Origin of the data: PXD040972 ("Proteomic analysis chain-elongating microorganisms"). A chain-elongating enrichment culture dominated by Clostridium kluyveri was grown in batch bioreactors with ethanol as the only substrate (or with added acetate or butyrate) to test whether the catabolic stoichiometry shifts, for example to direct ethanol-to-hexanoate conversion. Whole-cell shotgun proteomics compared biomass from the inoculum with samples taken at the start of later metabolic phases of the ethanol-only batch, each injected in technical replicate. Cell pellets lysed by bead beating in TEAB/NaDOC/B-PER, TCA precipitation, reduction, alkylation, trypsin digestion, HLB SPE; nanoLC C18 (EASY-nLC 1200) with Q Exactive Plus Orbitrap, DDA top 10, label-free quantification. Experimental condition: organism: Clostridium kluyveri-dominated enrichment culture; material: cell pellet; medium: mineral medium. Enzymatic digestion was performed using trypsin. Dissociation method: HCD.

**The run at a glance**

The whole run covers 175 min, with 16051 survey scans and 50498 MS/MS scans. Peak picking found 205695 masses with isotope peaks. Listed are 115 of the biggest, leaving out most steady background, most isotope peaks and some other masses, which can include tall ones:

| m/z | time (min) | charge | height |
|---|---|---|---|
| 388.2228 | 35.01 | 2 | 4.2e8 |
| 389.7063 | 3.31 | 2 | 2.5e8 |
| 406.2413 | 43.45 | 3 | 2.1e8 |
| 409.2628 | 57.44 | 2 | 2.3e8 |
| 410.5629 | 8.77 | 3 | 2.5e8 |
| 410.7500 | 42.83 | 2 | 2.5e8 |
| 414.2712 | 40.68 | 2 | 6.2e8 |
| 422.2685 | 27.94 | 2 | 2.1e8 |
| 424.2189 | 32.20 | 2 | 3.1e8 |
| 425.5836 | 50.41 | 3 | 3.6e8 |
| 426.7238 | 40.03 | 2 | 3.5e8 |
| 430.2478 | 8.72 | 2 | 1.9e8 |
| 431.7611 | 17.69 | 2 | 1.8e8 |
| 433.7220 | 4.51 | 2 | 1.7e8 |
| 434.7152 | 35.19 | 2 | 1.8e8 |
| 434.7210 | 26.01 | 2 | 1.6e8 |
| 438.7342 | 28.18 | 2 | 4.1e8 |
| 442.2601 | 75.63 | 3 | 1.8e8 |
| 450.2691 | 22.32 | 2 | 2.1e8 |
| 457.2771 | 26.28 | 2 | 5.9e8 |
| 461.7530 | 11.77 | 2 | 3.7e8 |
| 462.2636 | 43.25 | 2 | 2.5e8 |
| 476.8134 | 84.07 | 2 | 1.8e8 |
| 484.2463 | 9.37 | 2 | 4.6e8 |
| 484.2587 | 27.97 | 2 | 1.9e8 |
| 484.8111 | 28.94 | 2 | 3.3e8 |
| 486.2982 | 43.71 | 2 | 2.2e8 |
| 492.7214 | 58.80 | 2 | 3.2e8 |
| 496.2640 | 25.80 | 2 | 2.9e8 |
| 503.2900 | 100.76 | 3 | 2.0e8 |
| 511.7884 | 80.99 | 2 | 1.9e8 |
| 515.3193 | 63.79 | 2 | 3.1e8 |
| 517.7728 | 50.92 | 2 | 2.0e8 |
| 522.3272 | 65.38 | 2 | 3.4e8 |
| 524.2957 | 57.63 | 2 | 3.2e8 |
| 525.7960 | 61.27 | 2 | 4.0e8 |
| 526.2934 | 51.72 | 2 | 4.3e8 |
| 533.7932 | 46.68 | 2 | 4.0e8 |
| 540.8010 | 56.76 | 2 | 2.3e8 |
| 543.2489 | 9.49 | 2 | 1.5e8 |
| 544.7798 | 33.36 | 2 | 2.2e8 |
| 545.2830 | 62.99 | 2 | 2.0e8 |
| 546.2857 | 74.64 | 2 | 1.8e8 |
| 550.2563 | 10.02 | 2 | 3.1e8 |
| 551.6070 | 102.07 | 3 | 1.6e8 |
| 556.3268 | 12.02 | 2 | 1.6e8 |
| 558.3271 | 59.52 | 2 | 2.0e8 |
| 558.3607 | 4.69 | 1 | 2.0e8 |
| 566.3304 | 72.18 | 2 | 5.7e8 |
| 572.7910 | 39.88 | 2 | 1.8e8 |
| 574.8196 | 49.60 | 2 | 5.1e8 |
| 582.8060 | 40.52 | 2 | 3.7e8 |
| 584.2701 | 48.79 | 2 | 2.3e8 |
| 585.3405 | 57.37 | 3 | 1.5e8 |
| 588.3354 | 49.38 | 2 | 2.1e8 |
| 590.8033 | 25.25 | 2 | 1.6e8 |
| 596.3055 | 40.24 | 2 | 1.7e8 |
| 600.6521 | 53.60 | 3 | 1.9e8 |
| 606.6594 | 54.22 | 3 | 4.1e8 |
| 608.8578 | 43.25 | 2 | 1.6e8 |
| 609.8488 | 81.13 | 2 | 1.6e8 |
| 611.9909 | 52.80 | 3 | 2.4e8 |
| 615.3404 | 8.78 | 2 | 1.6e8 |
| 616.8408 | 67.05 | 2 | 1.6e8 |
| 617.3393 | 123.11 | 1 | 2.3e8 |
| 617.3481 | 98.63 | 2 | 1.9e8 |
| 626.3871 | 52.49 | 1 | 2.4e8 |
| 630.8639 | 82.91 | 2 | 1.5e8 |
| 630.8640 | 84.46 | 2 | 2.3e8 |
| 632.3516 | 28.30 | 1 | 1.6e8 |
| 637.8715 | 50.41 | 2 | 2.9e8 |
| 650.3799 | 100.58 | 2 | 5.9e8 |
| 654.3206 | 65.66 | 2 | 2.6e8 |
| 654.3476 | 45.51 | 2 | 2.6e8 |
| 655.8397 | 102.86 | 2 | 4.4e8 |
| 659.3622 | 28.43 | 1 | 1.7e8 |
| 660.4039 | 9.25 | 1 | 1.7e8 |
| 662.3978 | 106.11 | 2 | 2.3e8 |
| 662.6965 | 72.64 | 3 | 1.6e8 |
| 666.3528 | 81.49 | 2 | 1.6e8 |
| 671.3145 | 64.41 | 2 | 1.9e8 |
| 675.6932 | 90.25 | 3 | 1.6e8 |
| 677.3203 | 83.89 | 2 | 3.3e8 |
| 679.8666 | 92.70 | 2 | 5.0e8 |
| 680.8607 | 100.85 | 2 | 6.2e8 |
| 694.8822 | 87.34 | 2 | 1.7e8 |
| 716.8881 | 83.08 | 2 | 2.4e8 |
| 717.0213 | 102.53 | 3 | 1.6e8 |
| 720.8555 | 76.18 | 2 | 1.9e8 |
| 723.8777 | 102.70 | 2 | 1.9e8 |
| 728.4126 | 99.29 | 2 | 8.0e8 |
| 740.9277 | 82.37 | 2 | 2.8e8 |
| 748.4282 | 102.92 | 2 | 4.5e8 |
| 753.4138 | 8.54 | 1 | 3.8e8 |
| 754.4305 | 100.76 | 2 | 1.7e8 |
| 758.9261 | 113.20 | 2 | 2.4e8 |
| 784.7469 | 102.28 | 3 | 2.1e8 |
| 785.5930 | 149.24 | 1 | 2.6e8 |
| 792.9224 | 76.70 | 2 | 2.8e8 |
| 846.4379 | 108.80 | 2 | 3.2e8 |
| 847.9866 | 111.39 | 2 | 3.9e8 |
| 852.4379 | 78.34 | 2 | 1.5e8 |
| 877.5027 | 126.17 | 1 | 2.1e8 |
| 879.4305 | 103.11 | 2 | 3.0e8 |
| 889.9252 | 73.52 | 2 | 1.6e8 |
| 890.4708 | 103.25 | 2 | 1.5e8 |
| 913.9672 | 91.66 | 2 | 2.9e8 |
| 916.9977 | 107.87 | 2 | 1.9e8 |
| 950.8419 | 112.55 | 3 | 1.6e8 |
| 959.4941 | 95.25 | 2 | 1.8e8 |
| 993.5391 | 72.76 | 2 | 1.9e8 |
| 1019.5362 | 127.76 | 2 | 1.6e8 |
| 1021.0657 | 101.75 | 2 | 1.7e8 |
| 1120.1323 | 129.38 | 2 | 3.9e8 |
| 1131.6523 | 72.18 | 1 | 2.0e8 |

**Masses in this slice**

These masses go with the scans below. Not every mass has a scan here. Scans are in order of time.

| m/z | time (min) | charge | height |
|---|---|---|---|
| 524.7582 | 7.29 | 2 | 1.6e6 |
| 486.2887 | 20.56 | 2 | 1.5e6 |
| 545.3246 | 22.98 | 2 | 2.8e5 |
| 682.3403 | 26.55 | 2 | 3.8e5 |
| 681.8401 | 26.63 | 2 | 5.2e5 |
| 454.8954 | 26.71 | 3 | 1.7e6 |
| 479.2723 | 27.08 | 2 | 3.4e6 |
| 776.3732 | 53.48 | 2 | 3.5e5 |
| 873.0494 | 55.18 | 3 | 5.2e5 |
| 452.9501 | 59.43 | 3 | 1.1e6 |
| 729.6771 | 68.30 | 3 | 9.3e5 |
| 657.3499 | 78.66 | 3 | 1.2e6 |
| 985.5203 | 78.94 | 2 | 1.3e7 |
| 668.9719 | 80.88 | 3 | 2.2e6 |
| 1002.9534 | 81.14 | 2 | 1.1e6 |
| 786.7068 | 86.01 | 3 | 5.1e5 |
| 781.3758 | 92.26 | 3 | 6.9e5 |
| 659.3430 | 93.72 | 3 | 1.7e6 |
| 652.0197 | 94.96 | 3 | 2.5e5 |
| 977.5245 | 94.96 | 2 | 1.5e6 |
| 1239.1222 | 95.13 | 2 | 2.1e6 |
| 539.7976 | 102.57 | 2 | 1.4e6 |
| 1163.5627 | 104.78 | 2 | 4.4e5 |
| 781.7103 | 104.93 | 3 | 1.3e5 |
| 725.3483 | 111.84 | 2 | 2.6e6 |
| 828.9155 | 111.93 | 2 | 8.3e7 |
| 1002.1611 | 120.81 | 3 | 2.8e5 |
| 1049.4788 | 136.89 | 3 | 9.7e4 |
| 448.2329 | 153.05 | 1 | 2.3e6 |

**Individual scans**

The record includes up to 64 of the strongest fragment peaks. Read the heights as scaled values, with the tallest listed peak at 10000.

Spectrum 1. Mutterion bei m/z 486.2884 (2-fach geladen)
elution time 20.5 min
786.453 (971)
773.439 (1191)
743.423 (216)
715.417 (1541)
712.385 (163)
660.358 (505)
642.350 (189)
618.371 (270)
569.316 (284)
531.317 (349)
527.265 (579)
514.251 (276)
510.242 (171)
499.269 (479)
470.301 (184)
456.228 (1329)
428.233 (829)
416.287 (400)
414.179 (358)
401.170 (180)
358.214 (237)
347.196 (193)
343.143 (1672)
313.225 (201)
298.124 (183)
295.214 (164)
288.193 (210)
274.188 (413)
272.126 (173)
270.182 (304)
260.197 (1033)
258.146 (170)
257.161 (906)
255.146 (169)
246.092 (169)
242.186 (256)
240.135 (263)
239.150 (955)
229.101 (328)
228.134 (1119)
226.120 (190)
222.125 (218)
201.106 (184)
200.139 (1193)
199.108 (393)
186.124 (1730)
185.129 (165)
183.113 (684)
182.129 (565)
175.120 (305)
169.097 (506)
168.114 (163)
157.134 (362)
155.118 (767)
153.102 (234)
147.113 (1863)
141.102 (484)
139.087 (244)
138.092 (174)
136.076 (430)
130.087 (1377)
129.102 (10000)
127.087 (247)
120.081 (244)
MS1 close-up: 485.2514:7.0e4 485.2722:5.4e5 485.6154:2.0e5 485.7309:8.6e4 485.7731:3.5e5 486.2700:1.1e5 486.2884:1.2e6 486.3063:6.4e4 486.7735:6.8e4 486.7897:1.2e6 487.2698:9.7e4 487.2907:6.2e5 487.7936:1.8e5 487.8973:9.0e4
Ranking:
1. GKAPMNIIK: near certain, 99%
Peak assignments: 147.11 y1, 260.20 y2, 618.37 y5, 715.42 y6, 358.21 y6 2+, 786.45 y7, 186.12 b2, 257.16 b3, 712.39 b7, 129.10 y1-H2O, 130.09 y1-NH3, 242.19 y2-H2O, 470.30 y4-NH3, 168.11 b2-H2O, 169.10 b2-NH3, 239.15 b3-H2O, 240.14 b3-NH3, 343.14 PMN internal, 414.18 APMN internal, 428.23 KAPM internal, 456.23 PMNI internal, 569.32 PMNII internal

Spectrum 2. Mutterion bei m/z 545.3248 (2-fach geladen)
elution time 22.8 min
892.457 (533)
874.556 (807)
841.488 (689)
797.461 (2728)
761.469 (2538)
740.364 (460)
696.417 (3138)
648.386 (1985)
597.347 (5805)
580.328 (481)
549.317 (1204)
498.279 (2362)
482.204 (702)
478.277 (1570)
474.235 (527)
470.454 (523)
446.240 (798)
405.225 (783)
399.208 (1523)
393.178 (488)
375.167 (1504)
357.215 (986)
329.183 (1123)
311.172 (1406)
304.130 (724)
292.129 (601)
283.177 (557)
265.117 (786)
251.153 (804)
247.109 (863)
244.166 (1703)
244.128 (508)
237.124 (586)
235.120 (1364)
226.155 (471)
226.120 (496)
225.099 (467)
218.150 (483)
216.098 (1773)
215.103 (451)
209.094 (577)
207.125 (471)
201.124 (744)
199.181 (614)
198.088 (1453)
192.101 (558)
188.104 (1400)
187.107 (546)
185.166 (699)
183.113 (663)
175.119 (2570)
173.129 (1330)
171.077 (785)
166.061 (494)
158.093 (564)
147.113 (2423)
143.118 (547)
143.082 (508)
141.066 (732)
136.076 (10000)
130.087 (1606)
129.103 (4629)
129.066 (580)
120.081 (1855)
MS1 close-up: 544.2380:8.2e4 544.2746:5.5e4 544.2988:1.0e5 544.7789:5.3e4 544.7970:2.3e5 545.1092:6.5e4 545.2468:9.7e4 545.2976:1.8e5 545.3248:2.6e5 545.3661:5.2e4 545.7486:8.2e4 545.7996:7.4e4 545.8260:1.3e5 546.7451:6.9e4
Ranking:
1. NTIIVAPHPK: near certain, 99%
Peak assignments: 147.11 y1, 244.17 y2, 478.28 y4, 549.32 y5, 648.39 y6, 761.47 y7, 874.56 y8, 216.10 b2, 329.18 b3, 129.10 y1-H2O, 130.09 y1-NH3, 226.16 y2-H2O, 198.09 b2-H2O, 311.17 b3-H2O, 188.10 a2, 405.23 VAPH internal

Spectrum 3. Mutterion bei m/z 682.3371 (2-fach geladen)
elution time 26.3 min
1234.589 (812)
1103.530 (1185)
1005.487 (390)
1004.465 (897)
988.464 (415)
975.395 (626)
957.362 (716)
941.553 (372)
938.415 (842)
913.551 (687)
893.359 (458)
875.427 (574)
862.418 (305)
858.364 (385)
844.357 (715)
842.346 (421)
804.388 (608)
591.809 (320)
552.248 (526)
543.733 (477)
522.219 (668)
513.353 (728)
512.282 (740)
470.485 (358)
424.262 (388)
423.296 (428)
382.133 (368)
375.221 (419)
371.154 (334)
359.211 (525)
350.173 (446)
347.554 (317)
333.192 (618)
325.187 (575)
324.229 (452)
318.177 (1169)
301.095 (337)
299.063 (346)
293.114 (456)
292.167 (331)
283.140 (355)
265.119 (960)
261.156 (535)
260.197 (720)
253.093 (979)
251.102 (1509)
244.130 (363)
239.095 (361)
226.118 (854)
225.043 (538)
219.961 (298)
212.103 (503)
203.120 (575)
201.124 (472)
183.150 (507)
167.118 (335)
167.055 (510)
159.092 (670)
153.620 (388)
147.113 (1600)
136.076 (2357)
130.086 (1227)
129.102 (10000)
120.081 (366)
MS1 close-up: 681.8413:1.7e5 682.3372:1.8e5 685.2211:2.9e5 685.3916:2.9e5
Ranking:
1. KMVEAYEHDLK picked at isotope +1: near certain, 99%
Peak assignments: 147.11 y1, 260.20 y2, 375.22 y3, 512.28 y4, 804.39 y6, 875.43 y7, 1004.47 y8, 1103.53 y9, 1234.59 y10, 359.21 b3, 988.46 b8, 552.25 b9 2+, 129.10 y1-H2O, 130.09 y1-NH3, 543.73 b9-NH3 2+, 382.13 EHD internal, 136.08 imm(Y)

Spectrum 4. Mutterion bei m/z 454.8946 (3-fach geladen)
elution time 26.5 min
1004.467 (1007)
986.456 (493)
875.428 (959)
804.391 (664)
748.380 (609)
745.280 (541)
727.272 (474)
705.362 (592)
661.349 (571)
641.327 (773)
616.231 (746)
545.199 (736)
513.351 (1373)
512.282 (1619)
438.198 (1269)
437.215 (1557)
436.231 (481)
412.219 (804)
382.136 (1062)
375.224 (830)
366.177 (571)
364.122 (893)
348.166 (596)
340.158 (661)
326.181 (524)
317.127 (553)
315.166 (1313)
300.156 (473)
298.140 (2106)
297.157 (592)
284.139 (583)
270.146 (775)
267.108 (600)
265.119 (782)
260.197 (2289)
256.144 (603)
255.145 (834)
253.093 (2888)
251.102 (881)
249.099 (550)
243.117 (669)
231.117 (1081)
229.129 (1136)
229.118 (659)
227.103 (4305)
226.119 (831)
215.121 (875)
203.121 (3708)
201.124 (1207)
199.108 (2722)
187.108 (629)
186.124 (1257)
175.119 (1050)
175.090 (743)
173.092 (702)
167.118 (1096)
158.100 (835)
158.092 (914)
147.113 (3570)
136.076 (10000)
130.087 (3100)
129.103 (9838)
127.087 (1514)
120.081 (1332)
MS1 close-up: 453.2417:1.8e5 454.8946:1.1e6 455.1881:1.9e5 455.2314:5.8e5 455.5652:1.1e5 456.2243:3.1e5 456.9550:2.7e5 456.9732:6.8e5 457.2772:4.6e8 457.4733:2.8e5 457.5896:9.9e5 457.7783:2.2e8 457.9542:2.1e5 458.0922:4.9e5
Ranking:
1. KMVEAYEHDLK: near certain, 99%
Peak assignments: 147.11 y1, 260.20 y2, 375.22 y3, 512.28 y4, 641.33 y5, 804.39 y6, 875.43 y7, 1004.47 y8, 129.10 y1-H2O, 130.09 y1-NH3, 986.46 y8-H2O, 243.12 b2-NH3, 300.16 VEA internal, 366.18 HDL internal, 382.14 EHD internal, 545.20 YEHD internal, 136.08 imm(Y)

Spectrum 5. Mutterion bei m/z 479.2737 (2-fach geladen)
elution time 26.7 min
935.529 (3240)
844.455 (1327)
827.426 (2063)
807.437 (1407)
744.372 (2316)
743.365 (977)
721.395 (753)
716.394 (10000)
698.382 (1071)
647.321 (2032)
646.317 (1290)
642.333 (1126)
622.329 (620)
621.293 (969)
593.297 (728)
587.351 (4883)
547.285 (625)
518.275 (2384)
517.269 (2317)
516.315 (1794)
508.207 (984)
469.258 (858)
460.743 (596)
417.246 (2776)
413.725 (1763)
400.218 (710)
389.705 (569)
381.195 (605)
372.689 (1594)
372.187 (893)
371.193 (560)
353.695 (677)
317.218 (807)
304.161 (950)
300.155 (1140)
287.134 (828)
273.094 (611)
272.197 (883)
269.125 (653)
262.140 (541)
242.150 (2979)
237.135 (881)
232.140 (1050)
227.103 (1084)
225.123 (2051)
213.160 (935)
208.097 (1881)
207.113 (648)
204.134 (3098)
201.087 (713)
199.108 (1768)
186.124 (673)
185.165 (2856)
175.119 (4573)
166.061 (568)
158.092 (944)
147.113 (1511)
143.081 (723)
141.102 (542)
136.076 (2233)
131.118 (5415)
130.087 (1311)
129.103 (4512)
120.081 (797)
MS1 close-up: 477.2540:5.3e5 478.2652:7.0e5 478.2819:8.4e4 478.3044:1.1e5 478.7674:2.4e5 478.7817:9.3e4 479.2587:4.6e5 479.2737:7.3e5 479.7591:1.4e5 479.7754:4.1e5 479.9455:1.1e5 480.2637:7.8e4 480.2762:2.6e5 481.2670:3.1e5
Ranking:
1. LQEAVIER: near certain, 99%
Peak assignments: 175.12 y1, 304.16 y2, 417.25 y3, 516.32 y4, 587.35 y5, 716.39 y6, 844.46 y7, 242.15 b2, 371.19 b3, 158.09 y1-NH3, 287.13 y2-NH3, 400.22 y3-NH3, 698.38 y6-H2O, 827.43 y7-NH3, 413.73 y7-H2O 2+, 225.12 b2-NH3, 300.16 EAV internal

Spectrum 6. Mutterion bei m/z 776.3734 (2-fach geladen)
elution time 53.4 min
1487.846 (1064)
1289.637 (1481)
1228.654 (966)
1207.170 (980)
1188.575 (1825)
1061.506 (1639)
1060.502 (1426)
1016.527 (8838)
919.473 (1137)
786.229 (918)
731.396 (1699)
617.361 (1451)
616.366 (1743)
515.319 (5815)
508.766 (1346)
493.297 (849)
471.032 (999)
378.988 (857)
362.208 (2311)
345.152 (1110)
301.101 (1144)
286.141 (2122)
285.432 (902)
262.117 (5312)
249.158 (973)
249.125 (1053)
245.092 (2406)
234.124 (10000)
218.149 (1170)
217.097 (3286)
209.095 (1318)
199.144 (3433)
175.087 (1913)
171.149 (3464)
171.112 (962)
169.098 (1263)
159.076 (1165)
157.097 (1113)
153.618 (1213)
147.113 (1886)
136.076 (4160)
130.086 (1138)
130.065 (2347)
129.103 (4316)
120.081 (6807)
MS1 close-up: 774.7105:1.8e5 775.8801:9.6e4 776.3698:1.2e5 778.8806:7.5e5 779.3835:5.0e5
Ranking:
1. NFTGDPSTDTPSLAK picked at isotope +1: near certain, 99%
Peak assignments: 147.11 y1, 218.15 y2, 515.32 y5, 616.37 y6, 731.40 y7, 919.47 y9, 1016.53 y10, 508.77 y10 2+, 1188.58 y12, 262.12 b2, 129.10 y1-H2O, 130.09 y1-NH3, 245.09 b2-NH3, 345.15 b3-H2O, 234.12 a2, 159.08 TG internal, 249.13 FT internal, 286.14 PST internal, 120.08 imm(F)

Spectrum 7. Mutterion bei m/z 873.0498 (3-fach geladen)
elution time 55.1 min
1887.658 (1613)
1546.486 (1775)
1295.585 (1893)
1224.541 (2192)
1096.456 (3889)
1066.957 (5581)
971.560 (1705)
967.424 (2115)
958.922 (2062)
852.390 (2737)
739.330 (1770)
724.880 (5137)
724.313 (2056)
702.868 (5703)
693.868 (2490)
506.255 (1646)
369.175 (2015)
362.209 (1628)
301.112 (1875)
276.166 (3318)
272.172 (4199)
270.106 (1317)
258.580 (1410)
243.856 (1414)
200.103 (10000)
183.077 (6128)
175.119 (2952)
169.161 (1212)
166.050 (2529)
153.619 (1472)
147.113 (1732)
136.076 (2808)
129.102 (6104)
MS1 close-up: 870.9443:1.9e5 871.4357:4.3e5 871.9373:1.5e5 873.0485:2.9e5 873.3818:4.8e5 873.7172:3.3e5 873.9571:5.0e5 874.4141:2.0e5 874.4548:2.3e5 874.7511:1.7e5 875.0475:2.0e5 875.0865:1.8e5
Ranking:
1. AQGDLSENADYSAAKEDQSMTETR: very likely, 90%
Peak assignments: 175.12 y1, 276.17 y2, 506.26 y4, 852.39 y7, 967.42 y8, 1096.46 y9, 1224.54 y10, 1295.59 y11, 958.92 y17 2+, 1066.96 y19 2+, 200.10 b2, 183.08 b2-NH3, 301.11 QGD internal, 136.08 imm(Y)

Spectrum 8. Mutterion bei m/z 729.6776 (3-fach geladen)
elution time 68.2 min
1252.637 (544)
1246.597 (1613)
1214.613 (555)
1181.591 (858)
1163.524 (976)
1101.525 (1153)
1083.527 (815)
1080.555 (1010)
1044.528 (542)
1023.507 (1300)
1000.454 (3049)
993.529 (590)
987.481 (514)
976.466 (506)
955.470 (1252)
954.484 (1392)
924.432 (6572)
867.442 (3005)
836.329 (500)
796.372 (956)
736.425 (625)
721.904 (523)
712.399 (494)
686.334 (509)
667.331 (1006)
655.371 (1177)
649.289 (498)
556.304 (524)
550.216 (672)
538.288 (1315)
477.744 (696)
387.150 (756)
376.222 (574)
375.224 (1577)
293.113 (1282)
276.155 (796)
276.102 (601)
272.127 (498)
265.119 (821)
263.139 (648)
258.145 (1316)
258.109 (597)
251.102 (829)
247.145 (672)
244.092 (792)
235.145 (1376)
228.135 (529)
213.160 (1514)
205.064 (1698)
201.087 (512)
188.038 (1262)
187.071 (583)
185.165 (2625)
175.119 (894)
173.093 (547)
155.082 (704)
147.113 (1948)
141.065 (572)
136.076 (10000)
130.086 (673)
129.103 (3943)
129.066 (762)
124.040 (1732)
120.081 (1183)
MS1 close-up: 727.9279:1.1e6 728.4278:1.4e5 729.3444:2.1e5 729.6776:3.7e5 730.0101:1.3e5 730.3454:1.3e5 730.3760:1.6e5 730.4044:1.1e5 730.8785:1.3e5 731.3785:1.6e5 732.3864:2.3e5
Ranking:
1. IKEAEDAGADYVGAEEYVEK picked at isotope +1: near certain, 99%
Peak assignments: 147.11 y1, 276.16 y2, 375.22 y3, 538.29 y4, 667.33 y5, 796.37 y6, 924.43 y8, 1023.51 y9, 686.33 b6, 1000.45 b10, 1163.52 b11, 129.10 y1-H2O, 130.09 y1-NH3, 258.15 y2-H2O, 228.14 VGA internal, 244.09 DAG internal, 258.11 GAE internal, 387.15 AEDA internal, 136.08 imm(Y)

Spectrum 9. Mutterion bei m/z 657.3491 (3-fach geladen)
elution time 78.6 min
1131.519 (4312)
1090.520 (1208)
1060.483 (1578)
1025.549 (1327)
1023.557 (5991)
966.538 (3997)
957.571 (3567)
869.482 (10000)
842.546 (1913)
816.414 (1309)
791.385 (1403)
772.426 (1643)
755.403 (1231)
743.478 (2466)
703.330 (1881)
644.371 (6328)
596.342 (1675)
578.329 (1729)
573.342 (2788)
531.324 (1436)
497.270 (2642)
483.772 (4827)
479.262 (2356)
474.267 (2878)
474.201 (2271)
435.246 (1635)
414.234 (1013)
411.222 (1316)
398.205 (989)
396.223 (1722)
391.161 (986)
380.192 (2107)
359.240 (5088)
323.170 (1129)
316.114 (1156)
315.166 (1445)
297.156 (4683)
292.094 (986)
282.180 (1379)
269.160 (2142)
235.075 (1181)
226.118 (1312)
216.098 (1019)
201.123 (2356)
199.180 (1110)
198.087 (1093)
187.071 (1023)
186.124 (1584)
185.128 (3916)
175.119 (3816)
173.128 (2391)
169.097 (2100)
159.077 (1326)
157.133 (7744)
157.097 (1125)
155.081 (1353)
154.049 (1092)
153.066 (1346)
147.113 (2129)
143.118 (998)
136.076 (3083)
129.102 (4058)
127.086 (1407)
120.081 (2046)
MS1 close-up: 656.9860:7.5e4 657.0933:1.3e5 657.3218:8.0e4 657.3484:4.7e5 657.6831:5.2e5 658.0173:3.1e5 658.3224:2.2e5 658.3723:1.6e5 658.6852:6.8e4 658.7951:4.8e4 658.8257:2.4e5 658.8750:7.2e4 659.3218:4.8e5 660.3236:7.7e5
Ranking:
1. VGGTVTVVSM[Oxidation]GPPQAVDALR: near certain, 99%
Peak assignments: 175.12 y1, 359.24 y3, 474.27 y4, 644.37 y6, 772.43 y7, 869.48 y8, 435.25 y8 2+, 966.54 y9, 483.77 y9 2+, 1023.56 y10, 157.10 b2, 315.17 b4, 414.23 b5, 755.40 y7-NH3, 297.16 b4-H2O, 396.22 b5-H2O, 497.27 b6-H2O, 596.34 b7-H2O, 129.10 a2, 186.12 a3, 127.09 GP-CO internal, 155.08 GP internal, 157.13 AL-CO internal, 159.08 GT internal, 173.13 TV-CO internal, 185.13 AL internal, 187.07 DA internal, 198.09 GGT-H2O internal, 201.12 TV internal, 216.10 GGT internal, 226.12 PQ internal, 235.08 SM[Oxidation] internal, 292.09 SM[Oxidation]G internal, 323.17 PPQ internal, 380.19 GPPQ internal, 391.16 VSM[Oxidation]G internal

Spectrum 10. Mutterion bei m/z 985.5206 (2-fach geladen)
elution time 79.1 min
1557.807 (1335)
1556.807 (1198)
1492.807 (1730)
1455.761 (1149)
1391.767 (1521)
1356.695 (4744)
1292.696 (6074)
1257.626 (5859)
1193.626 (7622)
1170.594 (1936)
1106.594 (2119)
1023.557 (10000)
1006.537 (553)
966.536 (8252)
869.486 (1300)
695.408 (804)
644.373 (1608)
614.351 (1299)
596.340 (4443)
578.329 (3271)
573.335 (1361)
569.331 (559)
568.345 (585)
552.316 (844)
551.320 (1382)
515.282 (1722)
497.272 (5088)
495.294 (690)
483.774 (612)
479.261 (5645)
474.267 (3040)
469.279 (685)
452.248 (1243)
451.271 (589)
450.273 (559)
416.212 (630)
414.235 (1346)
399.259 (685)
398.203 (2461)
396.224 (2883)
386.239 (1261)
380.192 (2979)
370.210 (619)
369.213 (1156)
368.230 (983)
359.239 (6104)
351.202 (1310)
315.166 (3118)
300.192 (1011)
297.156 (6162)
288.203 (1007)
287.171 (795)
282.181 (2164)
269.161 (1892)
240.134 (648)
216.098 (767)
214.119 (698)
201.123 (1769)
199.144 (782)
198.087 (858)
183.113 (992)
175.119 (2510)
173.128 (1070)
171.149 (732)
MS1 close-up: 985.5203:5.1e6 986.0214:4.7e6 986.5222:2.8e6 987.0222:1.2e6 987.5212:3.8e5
Same neutral mass as scan 9, at another charge. Shared peaks include that scan's b5, y1, y3, y4, y6, y8, y9 and y10.
Ranking:
1. VGGTVTVVSM[Oxidation]GPPQAVDALR: near certain, 99%
Peak assignments: 175.12 y1, 288.20 y2, 359.24 y3, 474.27 y4, 573.34 y5, 644.37 y6, 869.49 y8, 966.54 y9, 1023.56 y10, 1170.59 y11, 1257.63 y12, 1356.70 y13, 1455.76 y14, 1556.81 y15, 214.12 b3, 315.17 b4, 414.24 b5, 515.28 b6, 614.35 b7, 1006.54 y10-NH3, 1106.59 y11-CH4SO, 1193.63 y12-CH4SO, 1292.70 y13-CH4SO, 1391.77 y14-CH4SO, 1492.81 y15-CH4SO, 297.16 b4-H2O, 396.22 b5-H2O, 497.27 b6-H2O, 596.34 b7-H2O, 695.41 b8-H2O, 287.17 a4, 386.24 a5, 171.15 VV-CO internal, 173.13 TV-CO internal, 183.11 TV-H2O internal, 198.09 GGT-H2O internal, 199.14 VV internal, 201.12 TV internal, 216.10 GGT internal, 282.18 VTV-H2O internal, 300.19 VTV internal, 380.19 GPPQ internal, 399.26 VTVV internal, 1557.81 y15 isotope

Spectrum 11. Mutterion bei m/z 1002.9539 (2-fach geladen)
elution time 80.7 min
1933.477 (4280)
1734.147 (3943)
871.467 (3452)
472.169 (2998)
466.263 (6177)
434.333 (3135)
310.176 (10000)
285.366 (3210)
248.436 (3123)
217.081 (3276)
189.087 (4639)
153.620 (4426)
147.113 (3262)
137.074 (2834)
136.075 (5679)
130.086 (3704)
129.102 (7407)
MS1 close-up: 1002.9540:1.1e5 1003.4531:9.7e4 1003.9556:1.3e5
Ranking:
1. DTSDATDNAKDYIEGVYK: very likely, 90%
Peak assignments: 147.11 y1, 310.18 y2, 466.26 y4, 871.47 y7, 217.08 b2, 129.10 y1-H2O, 130.09 y1-NH3, 472.17 b5-H2O, 189.09 a2, 136.08 imm(Y)

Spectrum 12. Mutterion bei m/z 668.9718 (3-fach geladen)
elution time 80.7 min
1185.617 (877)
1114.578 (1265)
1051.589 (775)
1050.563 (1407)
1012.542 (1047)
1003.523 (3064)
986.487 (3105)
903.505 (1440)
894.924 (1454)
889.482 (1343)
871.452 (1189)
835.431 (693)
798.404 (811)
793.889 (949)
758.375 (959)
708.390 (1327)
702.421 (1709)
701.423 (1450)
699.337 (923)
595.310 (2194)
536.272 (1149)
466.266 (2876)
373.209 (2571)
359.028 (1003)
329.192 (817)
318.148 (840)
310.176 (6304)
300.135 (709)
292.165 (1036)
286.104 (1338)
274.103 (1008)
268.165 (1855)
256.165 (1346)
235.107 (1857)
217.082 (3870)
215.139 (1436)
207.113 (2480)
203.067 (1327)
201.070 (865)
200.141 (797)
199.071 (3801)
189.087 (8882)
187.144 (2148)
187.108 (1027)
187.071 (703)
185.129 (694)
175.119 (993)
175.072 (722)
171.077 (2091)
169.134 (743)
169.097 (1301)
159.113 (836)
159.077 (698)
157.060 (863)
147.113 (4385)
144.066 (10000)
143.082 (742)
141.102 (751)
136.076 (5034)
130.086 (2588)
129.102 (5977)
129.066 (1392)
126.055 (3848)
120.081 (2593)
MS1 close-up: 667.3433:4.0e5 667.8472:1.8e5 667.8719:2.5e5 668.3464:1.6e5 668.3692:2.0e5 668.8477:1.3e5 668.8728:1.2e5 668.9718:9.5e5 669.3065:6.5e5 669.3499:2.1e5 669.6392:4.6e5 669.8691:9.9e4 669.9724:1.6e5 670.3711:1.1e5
The same neutral mass as scan 11, in a different charge state and at about the same time. Recurring here: that scan's b2, y1, y2, y4 and y7.
Ranking:
1. DTSDATDNAKDYIEGVYK: near certain, 99%
Peak assignments: 147.11 y1, 310.18 y2, 466.27 y4, 595.31 y5, 708.39 y6, 871.45 y7, 986.49 y8, 1114.58 y9, 1185.62 y10, 758.38 y13 2+, 793.89 y14 2+, 894.92 y16 2+, 217.08 b2, 129.10 y1-H2O, 130.09 y1-NH3, 292.17 y2-H2O, 699.34 y12-NH3 2+, 199.07 b2-H2O, 286.10 b3-H2O, 189.09 a2, 159.08 DA-CO internal, 175.07 SD-CO internal, 187.07 DA internal, 200.14 AK internal, 203.07 SD internal, 274.10 SDA internal, 136.08 imm(Y)
Another precursor seems to contribute: AALATLVYYPEK, charge 2, m/z 669.87; its peaks: 143.08 b2, 256.17 b3, 373.21 y3, 536.27 y4, 798.40 y6, 1012.54 y8

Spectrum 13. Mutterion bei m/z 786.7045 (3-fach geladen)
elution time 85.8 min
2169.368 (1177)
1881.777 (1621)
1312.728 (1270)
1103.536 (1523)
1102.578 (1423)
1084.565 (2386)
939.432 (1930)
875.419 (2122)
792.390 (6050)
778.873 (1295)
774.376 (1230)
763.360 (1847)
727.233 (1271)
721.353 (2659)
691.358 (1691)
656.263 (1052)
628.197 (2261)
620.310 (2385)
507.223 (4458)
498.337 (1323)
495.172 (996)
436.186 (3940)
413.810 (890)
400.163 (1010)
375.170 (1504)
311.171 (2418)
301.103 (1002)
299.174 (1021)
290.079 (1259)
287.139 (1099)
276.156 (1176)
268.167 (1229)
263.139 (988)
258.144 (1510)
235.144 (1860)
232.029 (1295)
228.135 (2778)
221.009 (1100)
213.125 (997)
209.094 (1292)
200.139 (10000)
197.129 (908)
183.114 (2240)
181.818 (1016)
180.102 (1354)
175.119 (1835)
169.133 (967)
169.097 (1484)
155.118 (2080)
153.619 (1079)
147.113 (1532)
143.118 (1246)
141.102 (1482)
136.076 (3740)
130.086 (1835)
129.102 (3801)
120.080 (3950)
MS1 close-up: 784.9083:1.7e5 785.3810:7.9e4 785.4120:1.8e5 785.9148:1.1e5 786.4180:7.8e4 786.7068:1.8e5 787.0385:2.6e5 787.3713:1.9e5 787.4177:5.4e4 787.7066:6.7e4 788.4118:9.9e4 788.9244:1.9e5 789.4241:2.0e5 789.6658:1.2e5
Ranking:
1. NLM[Oxidation]MTRPAFGGNLM[Oxidation]ATIAC[Carbamidomethyl]EK: very likely, 95%
2. NLMM[Oxidation]TRPAFGGNLM[Oxidation]ATIAC[Carbamidomethyl]EK: long shot, 5%
Peak assignments (top candidate): 147.11 y1, 276.16 y2, 436.19 y3, 507.22 y4, 620.31 y5, 721.35 y6, 792.39 y7, 939.43 y8, 228.14 b2, 375.17 b3, 763.36 b6, 129.10 y1-H2O, 130.09 y1-NH3, 258.14 y2-H2O, 774.38 y7-H2O, 311.17 b3-CH4SO, 200.14 a2, 141.10 PA-CO internal, 169.10 PA internal, 290.08 C[Carbamidomethyl]E internal, 120.08 imm(F)

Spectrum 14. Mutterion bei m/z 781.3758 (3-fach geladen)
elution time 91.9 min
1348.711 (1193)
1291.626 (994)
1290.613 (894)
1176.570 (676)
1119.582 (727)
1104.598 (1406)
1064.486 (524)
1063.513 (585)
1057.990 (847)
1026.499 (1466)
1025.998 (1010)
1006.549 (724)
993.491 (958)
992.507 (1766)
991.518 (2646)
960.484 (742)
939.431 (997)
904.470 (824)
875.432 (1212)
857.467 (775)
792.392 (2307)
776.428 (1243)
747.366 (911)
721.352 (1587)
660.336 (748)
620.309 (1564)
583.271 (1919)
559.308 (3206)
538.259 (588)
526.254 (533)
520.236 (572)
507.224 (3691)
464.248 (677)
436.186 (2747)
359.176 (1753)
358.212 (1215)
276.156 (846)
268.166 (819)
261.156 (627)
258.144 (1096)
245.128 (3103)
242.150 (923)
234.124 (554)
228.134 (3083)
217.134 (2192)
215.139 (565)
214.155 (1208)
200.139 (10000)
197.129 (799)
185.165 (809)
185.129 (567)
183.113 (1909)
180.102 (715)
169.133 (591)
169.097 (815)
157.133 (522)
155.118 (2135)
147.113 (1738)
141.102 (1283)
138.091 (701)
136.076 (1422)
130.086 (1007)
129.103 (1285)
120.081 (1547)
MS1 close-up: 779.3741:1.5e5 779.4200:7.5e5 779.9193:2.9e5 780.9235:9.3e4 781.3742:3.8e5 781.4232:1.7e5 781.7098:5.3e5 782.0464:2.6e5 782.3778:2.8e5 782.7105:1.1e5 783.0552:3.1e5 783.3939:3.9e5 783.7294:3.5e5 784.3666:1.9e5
Against scan 13, this peptide measures about 15.99 Da lighter. Shared peaks include that scan's y1, y2, y3, y4, y5, y6, y7 and y8. Shifted by that mass: that scan's b3 to 359.18, b6 to 747.37.
Ranking:
1. NLMMTRPAFGGNLM[Oxidation]ATIAC[Carbamidomethyl]EK: near certain, 99%
Peak assignments: 147.11 y1, 276.16 y2, 436.19 y3, 507.22 y4, 620.31 y5, 721.35 y6, 792.39 y7, 939.43 y8, 1057.99 y19 2+, 228.13 b2, 359.18 b3, 747.37 b6, 1176.57 b11, 1290.61 b12, 129.10 y1-H2O, 130.09 y1-NH3, 258.14 y2-H2O, 875.43 y8-CH4SO, 1026.00 y19-CH4SO 2+, 200.14 a2, 141.10 PA-CO internal, 157.13 IA-CO internal, 169.10 PA internal, 185.13 IA internal, 197.13 TI-H2O internal, 215.14 TI internal, 520.24 MMTR internal, 120.08 imm(F), 1026.50 y19-CH4SO 2+ isotope, 1291.63 b12 isotope

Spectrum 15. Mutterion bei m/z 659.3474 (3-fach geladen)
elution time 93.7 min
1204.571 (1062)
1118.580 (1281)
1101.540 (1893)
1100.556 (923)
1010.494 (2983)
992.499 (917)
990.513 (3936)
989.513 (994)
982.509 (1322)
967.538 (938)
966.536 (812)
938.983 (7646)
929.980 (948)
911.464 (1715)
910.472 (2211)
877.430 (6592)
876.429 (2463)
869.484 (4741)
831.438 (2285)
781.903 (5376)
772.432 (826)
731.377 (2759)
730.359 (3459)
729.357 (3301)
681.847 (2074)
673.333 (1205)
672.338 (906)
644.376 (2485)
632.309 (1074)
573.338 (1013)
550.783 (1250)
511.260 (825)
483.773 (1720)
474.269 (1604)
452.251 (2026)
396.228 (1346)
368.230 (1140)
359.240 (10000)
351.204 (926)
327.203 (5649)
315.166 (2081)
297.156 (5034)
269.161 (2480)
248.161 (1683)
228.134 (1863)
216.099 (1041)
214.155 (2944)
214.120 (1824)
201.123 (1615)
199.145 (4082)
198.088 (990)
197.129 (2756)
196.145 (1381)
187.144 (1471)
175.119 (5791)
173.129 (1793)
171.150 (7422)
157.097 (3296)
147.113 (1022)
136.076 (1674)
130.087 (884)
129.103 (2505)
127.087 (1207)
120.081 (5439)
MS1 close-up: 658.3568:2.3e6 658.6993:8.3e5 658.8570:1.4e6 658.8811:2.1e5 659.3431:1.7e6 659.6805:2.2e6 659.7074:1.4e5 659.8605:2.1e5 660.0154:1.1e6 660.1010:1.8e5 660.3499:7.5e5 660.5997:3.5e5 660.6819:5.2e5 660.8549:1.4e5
Ranking: not identified

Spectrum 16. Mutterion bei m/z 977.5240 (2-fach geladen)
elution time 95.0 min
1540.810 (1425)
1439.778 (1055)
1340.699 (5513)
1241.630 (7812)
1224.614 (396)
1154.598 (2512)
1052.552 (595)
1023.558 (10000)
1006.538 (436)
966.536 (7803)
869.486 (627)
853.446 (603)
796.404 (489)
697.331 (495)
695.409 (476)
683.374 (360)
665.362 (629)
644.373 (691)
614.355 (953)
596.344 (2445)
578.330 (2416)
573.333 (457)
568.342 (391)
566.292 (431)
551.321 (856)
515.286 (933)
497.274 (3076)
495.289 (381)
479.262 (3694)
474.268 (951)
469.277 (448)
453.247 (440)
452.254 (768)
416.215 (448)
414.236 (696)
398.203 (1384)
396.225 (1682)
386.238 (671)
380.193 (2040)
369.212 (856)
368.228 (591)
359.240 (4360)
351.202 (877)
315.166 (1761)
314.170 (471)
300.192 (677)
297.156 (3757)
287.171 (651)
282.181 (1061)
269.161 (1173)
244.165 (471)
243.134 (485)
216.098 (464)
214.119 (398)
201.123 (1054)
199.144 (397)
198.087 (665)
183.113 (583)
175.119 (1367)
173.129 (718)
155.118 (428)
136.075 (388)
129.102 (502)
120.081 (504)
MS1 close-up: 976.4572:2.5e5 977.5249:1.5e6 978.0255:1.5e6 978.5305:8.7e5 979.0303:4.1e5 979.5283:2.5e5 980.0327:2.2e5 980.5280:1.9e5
Relative to scan 9, the neutral mass is about 15.99 Da lighter. Recurring here: that scan's b5, y1, y3, y4, y6, y8, y9 and y10.
Ranking:
1. VGGTVTVVSMGPPQAVDALR: near certain, 99%
Peak assignments: 175.12 y1, 359.24 y3, 474.27 y4, 573.33 y5, 644.37 y6, 869.49 y8, 966.54 y9, 1023.56 y10, 1154.60 y11, 1241.63 y12, 1340.70 y13, 1439.78 y14, 1540.81 y15, 214.12 b3, 315.17 b4, 414.24 b5, 515.29 b6, 614.36 b7, 1006.54 y10-NH3, 1224.61 y12-NH3, 297.16 b4-H2O, 396.23 b5-H2O, 497.27 b6-H2O, 596.34 b7-H2O, 695.41 b8-H2O, 129.10 a2, 287.17 a4, 386.24 a5, 173.13 TV-CO internal, 183.11 TV-H2O internal, 198.09 GGT-H2O internal, 199.14 VV internal, 201.12 TV internal, 216.10 GGT internal, 282.18 VTV-H2O internal, 300.19 VTV internal, 380.19 GPPQ internal

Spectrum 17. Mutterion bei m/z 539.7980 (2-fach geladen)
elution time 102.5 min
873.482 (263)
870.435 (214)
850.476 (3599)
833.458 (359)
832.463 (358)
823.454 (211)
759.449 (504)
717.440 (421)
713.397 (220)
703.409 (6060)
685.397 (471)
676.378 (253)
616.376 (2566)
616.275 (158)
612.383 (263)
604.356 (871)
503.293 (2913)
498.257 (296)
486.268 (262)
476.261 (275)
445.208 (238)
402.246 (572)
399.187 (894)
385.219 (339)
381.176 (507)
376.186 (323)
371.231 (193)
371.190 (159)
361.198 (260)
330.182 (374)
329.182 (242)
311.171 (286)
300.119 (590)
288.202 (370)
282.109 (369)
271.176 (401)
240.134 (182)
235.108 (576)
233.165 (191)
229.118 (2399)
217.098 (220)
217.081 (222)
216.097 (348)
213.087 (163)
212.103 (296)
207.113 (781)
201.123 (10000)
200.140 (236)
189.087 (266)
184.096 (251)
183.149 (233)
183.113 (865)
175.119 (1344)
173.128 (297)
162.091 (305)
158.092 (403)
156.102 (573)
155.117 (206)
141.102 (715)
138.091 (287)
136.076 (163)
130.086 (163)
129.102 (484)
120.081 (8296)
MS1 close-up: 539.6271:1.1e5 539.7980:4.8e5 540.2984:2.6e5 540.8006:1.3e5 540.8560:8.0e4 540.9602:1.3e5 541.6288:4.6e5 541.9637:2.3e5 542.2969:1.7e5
Ranking:
1. DLFSLTNLR: near certain, 99%
Peak assignments: 175.12 y1, 288.20 y2, 402.25 y3, 503.29 y4, 616.38 y5, 703.41 y6, 850.48 y7, 229.12 b2, 376.19 b3, 158.09 y1-NH3, 271.18 y2-NH3, 385.22 y3-NH3, 486.27 y4-NH3, 685.40 y6-H2O, 832.46 y7-H2O, 833.46 y7-NH3, 445.21 b4-H2O, 201.12 a2, 207.11 FS-CO internal, 216.10 TN internal, 217.10 FS-H2O internal, 235.11 FS internal, 311.17 LTN-H2O internal, 329.18 LTN internal, 120.08 imm(F)

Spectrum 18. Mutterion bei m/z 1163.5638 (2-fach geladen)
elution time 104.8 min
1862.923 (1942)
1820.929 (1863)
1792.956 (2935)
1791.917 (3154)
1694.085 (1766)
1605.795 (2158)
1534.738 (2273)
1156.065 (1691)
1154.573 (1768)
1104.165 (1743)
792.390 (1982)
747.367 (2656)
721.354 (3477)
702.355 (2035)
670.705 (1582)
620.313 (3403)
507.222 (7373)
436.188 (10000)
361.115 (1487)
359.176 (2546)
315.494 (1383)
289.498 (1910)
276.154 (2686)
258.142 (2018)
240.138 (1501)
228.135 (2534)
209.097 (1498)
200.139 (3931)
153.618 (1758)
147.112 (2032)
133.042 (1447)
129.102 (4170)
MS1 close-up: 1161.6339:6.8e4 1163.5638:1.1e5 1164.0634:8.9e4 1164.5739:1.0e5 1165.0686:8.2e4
Against scan 14, the neutral mass is about 15.99 Da lighter. Shared peaks include that scan's b6, y1, y2, y3, y4, y5, y6 and y7.
Ranking:
1. NLMMTRPAFGGNLMATIAC[Carbamidomethyl]EK: near certain, 99%
Peak assignments: 147.11 y1, 276.15 y2, 436.19 y3, 507.22 y4, 620.31 y5, 721.35 y6, 792.39 y7, 228.14 b2, 359.18 b3, 747.37 b6, 702.36 b13 2+, 1534.74 b14, 1605.80 b15, 129.10 y1-H2O, 258.14 y2-H2O, 200.14 a2, 1154.57 precursor-H2O 2+, 133.04 imm(C(cam))

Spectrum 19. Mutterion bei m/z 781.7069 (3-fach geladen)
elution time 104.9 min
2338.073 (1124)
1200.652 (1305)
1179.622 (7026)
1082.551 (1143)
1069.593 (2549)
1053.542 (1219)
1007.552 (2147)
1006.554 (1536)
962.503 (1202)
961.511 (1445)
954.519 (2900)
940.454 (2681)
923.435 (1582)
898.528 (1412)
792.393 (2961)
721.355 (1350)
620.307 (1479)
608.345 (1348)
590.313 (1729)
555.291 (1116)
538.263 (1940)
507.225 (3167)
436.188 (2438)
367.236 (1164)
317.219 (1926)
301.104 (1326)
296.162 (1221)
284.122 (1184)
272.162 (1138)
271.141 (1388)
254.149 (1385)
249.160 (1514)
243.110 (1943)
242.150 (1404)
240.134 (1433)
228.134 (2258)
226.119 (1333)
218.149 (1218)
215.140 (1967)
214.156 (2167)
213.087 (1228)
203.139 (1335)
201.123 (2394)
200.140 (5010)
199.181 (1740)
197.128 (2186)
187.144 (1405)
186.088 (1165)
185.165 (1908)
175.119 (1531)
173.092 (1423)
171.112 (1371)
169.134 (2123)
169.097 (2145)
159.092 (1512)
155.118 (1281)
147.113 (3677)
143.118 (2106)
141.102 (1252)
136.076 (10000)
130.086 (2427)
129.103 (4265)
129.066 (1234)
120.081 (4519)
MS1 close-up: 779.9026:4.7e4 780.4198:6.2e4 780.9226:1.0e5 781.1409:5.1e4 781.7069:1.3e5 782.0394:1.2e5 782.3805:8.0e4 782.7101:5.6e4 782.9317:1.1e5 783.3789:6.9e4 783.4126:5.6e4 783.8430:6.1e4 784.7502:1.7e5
Ranking:
1. NLMM[Oxidation]TRPAFGGNLMATIAC[Carbamidomethyl]EK picked at isotope +1: toss-up, 60%
2. NLM[Oxidation]MTRPAFGGNLMATIAC[Carbamidomethyl]EK picked at isotope +1: long shot, 20%
3. NLM[Oxidation]MTRPAFGGN[Deamidated]LMATIAC[Carbamidomethyl]EK: long shot, 5%
Peak assignments (top candidate): 147.11 y1, 436.19 y3, 507.23 y4, 620.31 y5, 721.36 y6, 792.39 y7, 923.44 y8, 228.13 b2, 129.10 y1-H2O, 130.09 y1-NH3, 200.14 a2, 120.08 imm(F)

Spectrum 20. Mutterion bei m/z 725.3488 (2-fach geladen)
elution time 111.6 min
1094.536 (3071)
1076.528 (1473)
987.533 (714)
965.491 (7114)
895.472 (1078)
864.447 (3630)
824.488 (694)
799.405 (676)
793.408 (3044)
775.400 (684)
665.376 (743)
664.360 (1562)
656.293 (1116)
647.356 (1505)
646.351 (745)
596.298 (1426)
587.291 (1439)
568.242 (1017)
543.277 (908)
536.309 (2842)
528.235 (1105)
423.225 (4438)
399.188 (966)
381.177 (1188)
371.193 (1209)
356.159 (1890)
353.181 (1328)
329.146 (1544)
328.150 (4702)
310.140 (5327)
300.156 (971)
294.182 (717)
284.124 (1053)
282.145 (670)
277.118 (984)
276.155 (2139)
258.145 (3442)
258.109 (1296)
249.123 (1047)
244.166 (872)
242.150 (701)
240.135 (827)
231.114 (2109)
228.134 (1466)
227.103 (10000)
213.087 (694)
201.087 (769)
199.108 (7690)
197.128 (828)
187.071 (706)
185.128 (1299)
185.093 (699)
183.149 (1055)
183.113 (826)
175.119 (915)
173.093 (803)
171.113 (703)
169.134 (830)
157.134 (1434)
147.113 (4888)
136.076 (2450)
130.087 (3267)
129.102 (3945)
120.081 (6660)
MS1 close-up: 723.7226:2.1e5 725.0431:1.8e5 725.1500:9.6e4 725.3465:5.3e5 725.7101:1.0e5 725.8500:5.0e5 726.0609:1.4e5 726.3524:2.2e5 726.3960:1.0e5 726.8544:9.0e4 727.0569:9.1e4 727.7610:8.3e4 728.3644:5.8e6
Ranking:
1. [Gln->pyro-Glu]-QFPETAEQLFEK: near certain, 99%
Peak assignments: 147.11 y1, 276.16 y2, 423.23 y3, 536.31 y4, 664.36 y5, 793.41 y6, 864.45 y7, 965.49 y8, 1094.54 y9, 596.30 y10 2+, 356.16 b3, 129.10 y1-H2O, 130.09 y1-NH3, 258.15 y2-H2O, 646.35 y5-H2O, 775.40 y6-H2O, 1076.53 y9-H2O, 587.29 y10-H2O 2+, 568.24 b5-H2O, 231.11 a2, 173.09 TA internal, 199.11 PE-CO internal, 201.09 AE internal, 227.10 PE internal, 242.15 QL internal, 249.12 FE-CO internal, 258.11 EQ internal, 277.12 FE internal, 310.14 PET-H2O internal, 328.15 PET internal, 329.15 AEQ internal, 353.18 EQL-H2O internal, 371.19 EQL internal, 399.19 PETA internal, 120.08 imm(F)

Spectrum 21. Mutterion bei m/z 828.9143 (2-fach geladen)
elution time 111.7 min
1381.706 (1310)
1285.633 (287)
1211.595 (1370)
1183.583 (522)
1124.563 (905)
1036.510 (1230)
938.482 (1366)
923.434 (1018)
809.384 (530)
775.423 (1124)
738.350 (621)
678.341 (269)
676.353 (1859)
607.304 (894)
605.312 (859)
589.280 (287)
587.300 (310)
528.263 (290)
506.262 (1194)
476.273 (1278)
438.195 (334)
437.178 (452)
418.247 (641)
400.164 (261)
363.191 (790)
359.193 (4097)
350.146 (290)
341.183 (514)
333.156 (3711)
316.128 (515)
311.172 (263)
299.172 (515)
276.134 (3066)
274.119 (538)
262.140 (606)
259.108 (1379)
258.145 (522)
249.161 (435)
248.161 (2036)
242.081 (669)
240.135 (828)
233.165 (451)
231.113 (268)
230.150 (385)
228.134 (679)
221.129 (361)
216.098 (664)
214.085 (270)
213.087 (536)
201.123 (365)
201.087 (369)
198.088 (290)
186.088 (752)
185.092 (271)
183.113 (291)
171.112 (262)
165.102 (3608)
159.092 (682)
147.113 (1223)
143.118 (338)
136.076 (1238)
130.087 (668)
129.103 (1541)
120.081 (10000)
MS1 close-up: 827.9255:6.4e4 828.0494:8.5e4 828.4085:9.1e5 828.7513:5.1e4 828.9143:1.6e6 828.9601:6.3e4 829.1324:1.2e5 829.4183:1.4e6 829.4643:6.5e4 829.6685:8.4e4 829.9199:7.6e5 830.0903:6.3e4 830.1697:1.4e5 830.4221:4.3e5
Ranking:
1. GSLNTFLNAMTFPDK picked at isotope +1: very likely, 95%
Peak assignments: 147.11 y1, 262.14 y2, 359.19 y3, 506.26 y4, 607.30 y5, 738.35 y6, 809.38 y7, 923.43 y8, 1036.51 y9, 1183.58 y10, 258.15 b3, 129.10 y1-H2O, 130.09 y1-NH3, 341.18 y3-H2O, 240.14 b3-H2O, 230.15 a3, 299.17 LNA internal, 120.08 imm(F)

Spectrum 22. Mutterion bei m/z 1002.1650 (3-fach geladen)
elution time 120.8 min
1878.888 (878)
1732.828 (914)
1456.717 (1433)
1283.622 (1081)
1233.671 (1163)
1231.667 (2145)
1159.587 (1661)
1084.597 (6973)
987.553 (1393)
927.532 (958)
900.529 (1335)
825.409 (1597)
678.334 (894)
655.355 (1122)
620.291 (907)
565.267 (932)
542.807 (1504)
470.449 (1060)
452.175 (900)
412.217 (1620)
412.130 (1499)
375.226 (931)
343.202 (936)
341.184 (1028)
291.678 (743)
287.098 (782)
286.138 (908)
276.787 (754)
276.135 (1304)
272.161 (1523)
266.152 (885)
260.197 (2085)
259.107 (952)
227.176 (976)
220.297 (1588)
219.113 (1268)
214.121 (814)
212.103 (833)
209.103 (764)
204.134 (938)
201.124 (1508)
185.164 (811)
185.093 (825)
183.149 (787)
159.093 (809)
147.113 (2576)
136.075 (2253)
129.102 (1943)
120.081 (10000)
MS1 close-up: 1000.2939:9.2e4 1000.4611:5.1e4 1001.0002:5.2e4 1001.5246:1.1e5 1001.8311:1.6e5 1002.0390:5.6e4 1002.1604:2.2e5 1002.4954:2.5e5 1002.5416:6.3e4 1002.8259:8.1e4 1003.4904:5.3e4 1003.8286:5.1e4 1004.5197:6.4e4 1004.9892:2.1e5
Ranking:
1. TGLASGEFTVTNGDFQFFPSVQQGLDIK picked at isotope +1: likely, 80%
2. TGLASGEFTVTN[Deamidated]GDFQFFPSVQQGLDIK: long shot, 5%
Peak assignments (top candidate): 147.11 y1, 260.20 y2, 375.23 y3, 900.53 y8, 987.55 y9, 1084.60 y10, 542.81 y10 2+, 1231.67 y11, 272.16 b3, 343.20 b4, 129.10 y1-H2O, 412.22 b5-H2O, 185.09 PS internal, 201.12 TV internal, 276.14 FQ internal, 286.14 GLD internal, 287.10 NGD internal, 120.08 imm(F)

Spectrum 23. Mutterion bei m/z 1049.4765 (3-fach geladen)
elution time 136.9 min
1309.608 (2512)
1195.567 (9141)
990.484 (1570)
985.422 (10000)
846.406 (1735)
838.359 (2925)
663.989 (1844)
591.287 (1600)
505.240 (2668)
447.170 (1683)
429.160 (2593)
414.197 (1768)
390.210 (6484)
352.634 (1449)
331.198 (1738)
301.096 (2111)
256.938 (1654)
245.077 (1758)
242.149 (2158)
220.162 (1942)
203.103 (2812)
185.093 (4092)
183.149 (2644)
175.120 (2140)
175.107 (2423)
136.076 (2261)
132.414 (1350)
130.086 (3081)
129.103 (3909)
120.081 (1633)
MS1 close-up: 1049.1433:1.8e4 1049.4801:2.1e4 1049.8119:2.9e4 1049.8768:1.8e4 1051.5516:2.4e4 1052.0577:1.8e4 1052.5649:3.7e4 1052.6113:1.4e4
Ranking:
1. TTEDVADELMN[Deamidated]NLDKFNPIFMMADSGAR: long shot, 35%
2. TTEDVADELMNN[Deamidated]LDKFNPIFMMADSGAR: long shot, 35%
3. TTEDVADELMNNLDKFNPIFMMADSGAR picked at isotope +1: long shot, 20%
Peak assignments (top candidate): 175.12 y1, 390.21 y4, 505.24 y5, 838.36 y8, 985.42 y9, 1195.57 y11, 1309.61 y12, 203.10 b2, 447.17 b4, 185.09 b2-H2O, 429.16 b4-H2O, 175.11 a2, 245.08 ED internal, 120.08 imm(F)

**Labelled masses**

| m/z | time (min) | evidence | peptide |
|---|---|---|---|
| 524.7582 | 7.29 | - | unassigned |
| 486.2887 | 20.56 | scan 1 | GKAPMNIIK |
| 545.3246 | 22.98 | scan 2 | NTIIVAPHPK |
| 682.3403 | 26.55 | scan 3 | KMVEAYEHDLK picked at isotope +1 |
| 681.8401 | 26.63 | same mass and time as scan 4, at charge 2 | KMVEAYEHDLK |
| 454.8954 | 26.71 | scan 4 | KMVEAYEHDLK |
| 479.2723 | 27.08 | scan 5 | LQEAVIER |
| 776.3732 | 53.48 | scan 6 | NFTGDPSTDTPSLAK picked at isotope +1 |
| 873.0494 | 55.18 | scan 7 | AQGDLSENADYSAAKEDQSMTETR |
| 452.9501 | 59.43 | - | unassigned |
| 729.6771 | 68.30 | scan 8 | IKEAEDAGADYVGAEEYVEK picked at isotope +1 |
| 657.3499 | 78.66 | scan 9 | VGGTVTVVSM[Oxidation]GPPQAVDALR |
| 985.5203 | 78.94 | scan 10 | VGGTVTVVSM[Oxidation]GPPQAVDALR |
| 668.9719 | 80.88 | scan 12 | DTSDATDNAKDYIEGVYK |
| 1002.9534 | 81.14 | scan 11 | DTSDATDNAKDYIEGVYK |
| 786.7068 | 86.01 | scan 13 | NLM[Oxidation]MTRPAFGGNLM[Oxidation]ATIAC[Carbamidomethyl]EK (site uncertain) |
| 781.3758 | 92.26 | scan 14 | NLMMTRPAFGGNLM[Oxidation]ATIAC[Carbamidomethyl]EK |
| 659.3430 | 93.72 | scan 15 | unassigned |
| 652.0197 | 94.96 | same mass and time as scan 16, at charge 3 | VGGTVTVVSMGPPQAVDALR |
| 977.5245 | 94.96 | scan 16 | VGGTVTVVSMGPPQAVDALR |
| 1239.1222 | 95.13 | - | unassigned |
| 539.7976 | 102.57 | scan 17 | DLFSLTNLR |
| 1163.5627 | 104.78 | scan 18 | NLMMTRPAFGGNLMATIAC[Carbamidomethyl]EK |
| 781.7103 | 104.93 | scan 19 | NLMM[Oxidation]TRPAFGGNLMATIAC[Carbamidomethyl]EK picked at isotope +1 (modification uncertain) |
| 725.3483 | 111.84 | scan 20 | [Gln->pyro-Glu]-QFPETAEQLFEK |
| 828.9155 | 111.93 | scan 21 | GSLNTFLNAMTFPDK picked at isotope +1 |
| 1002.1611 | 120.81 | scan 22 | TGLASGEFTVTNGDFQFFPSVQQGLDIK picked at isotope +1 (uncertain) |
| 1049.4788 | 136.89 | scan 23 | TTEDVADELMN[Deamidated]NLDKFNPIFMMADSGAR (uncertain) |
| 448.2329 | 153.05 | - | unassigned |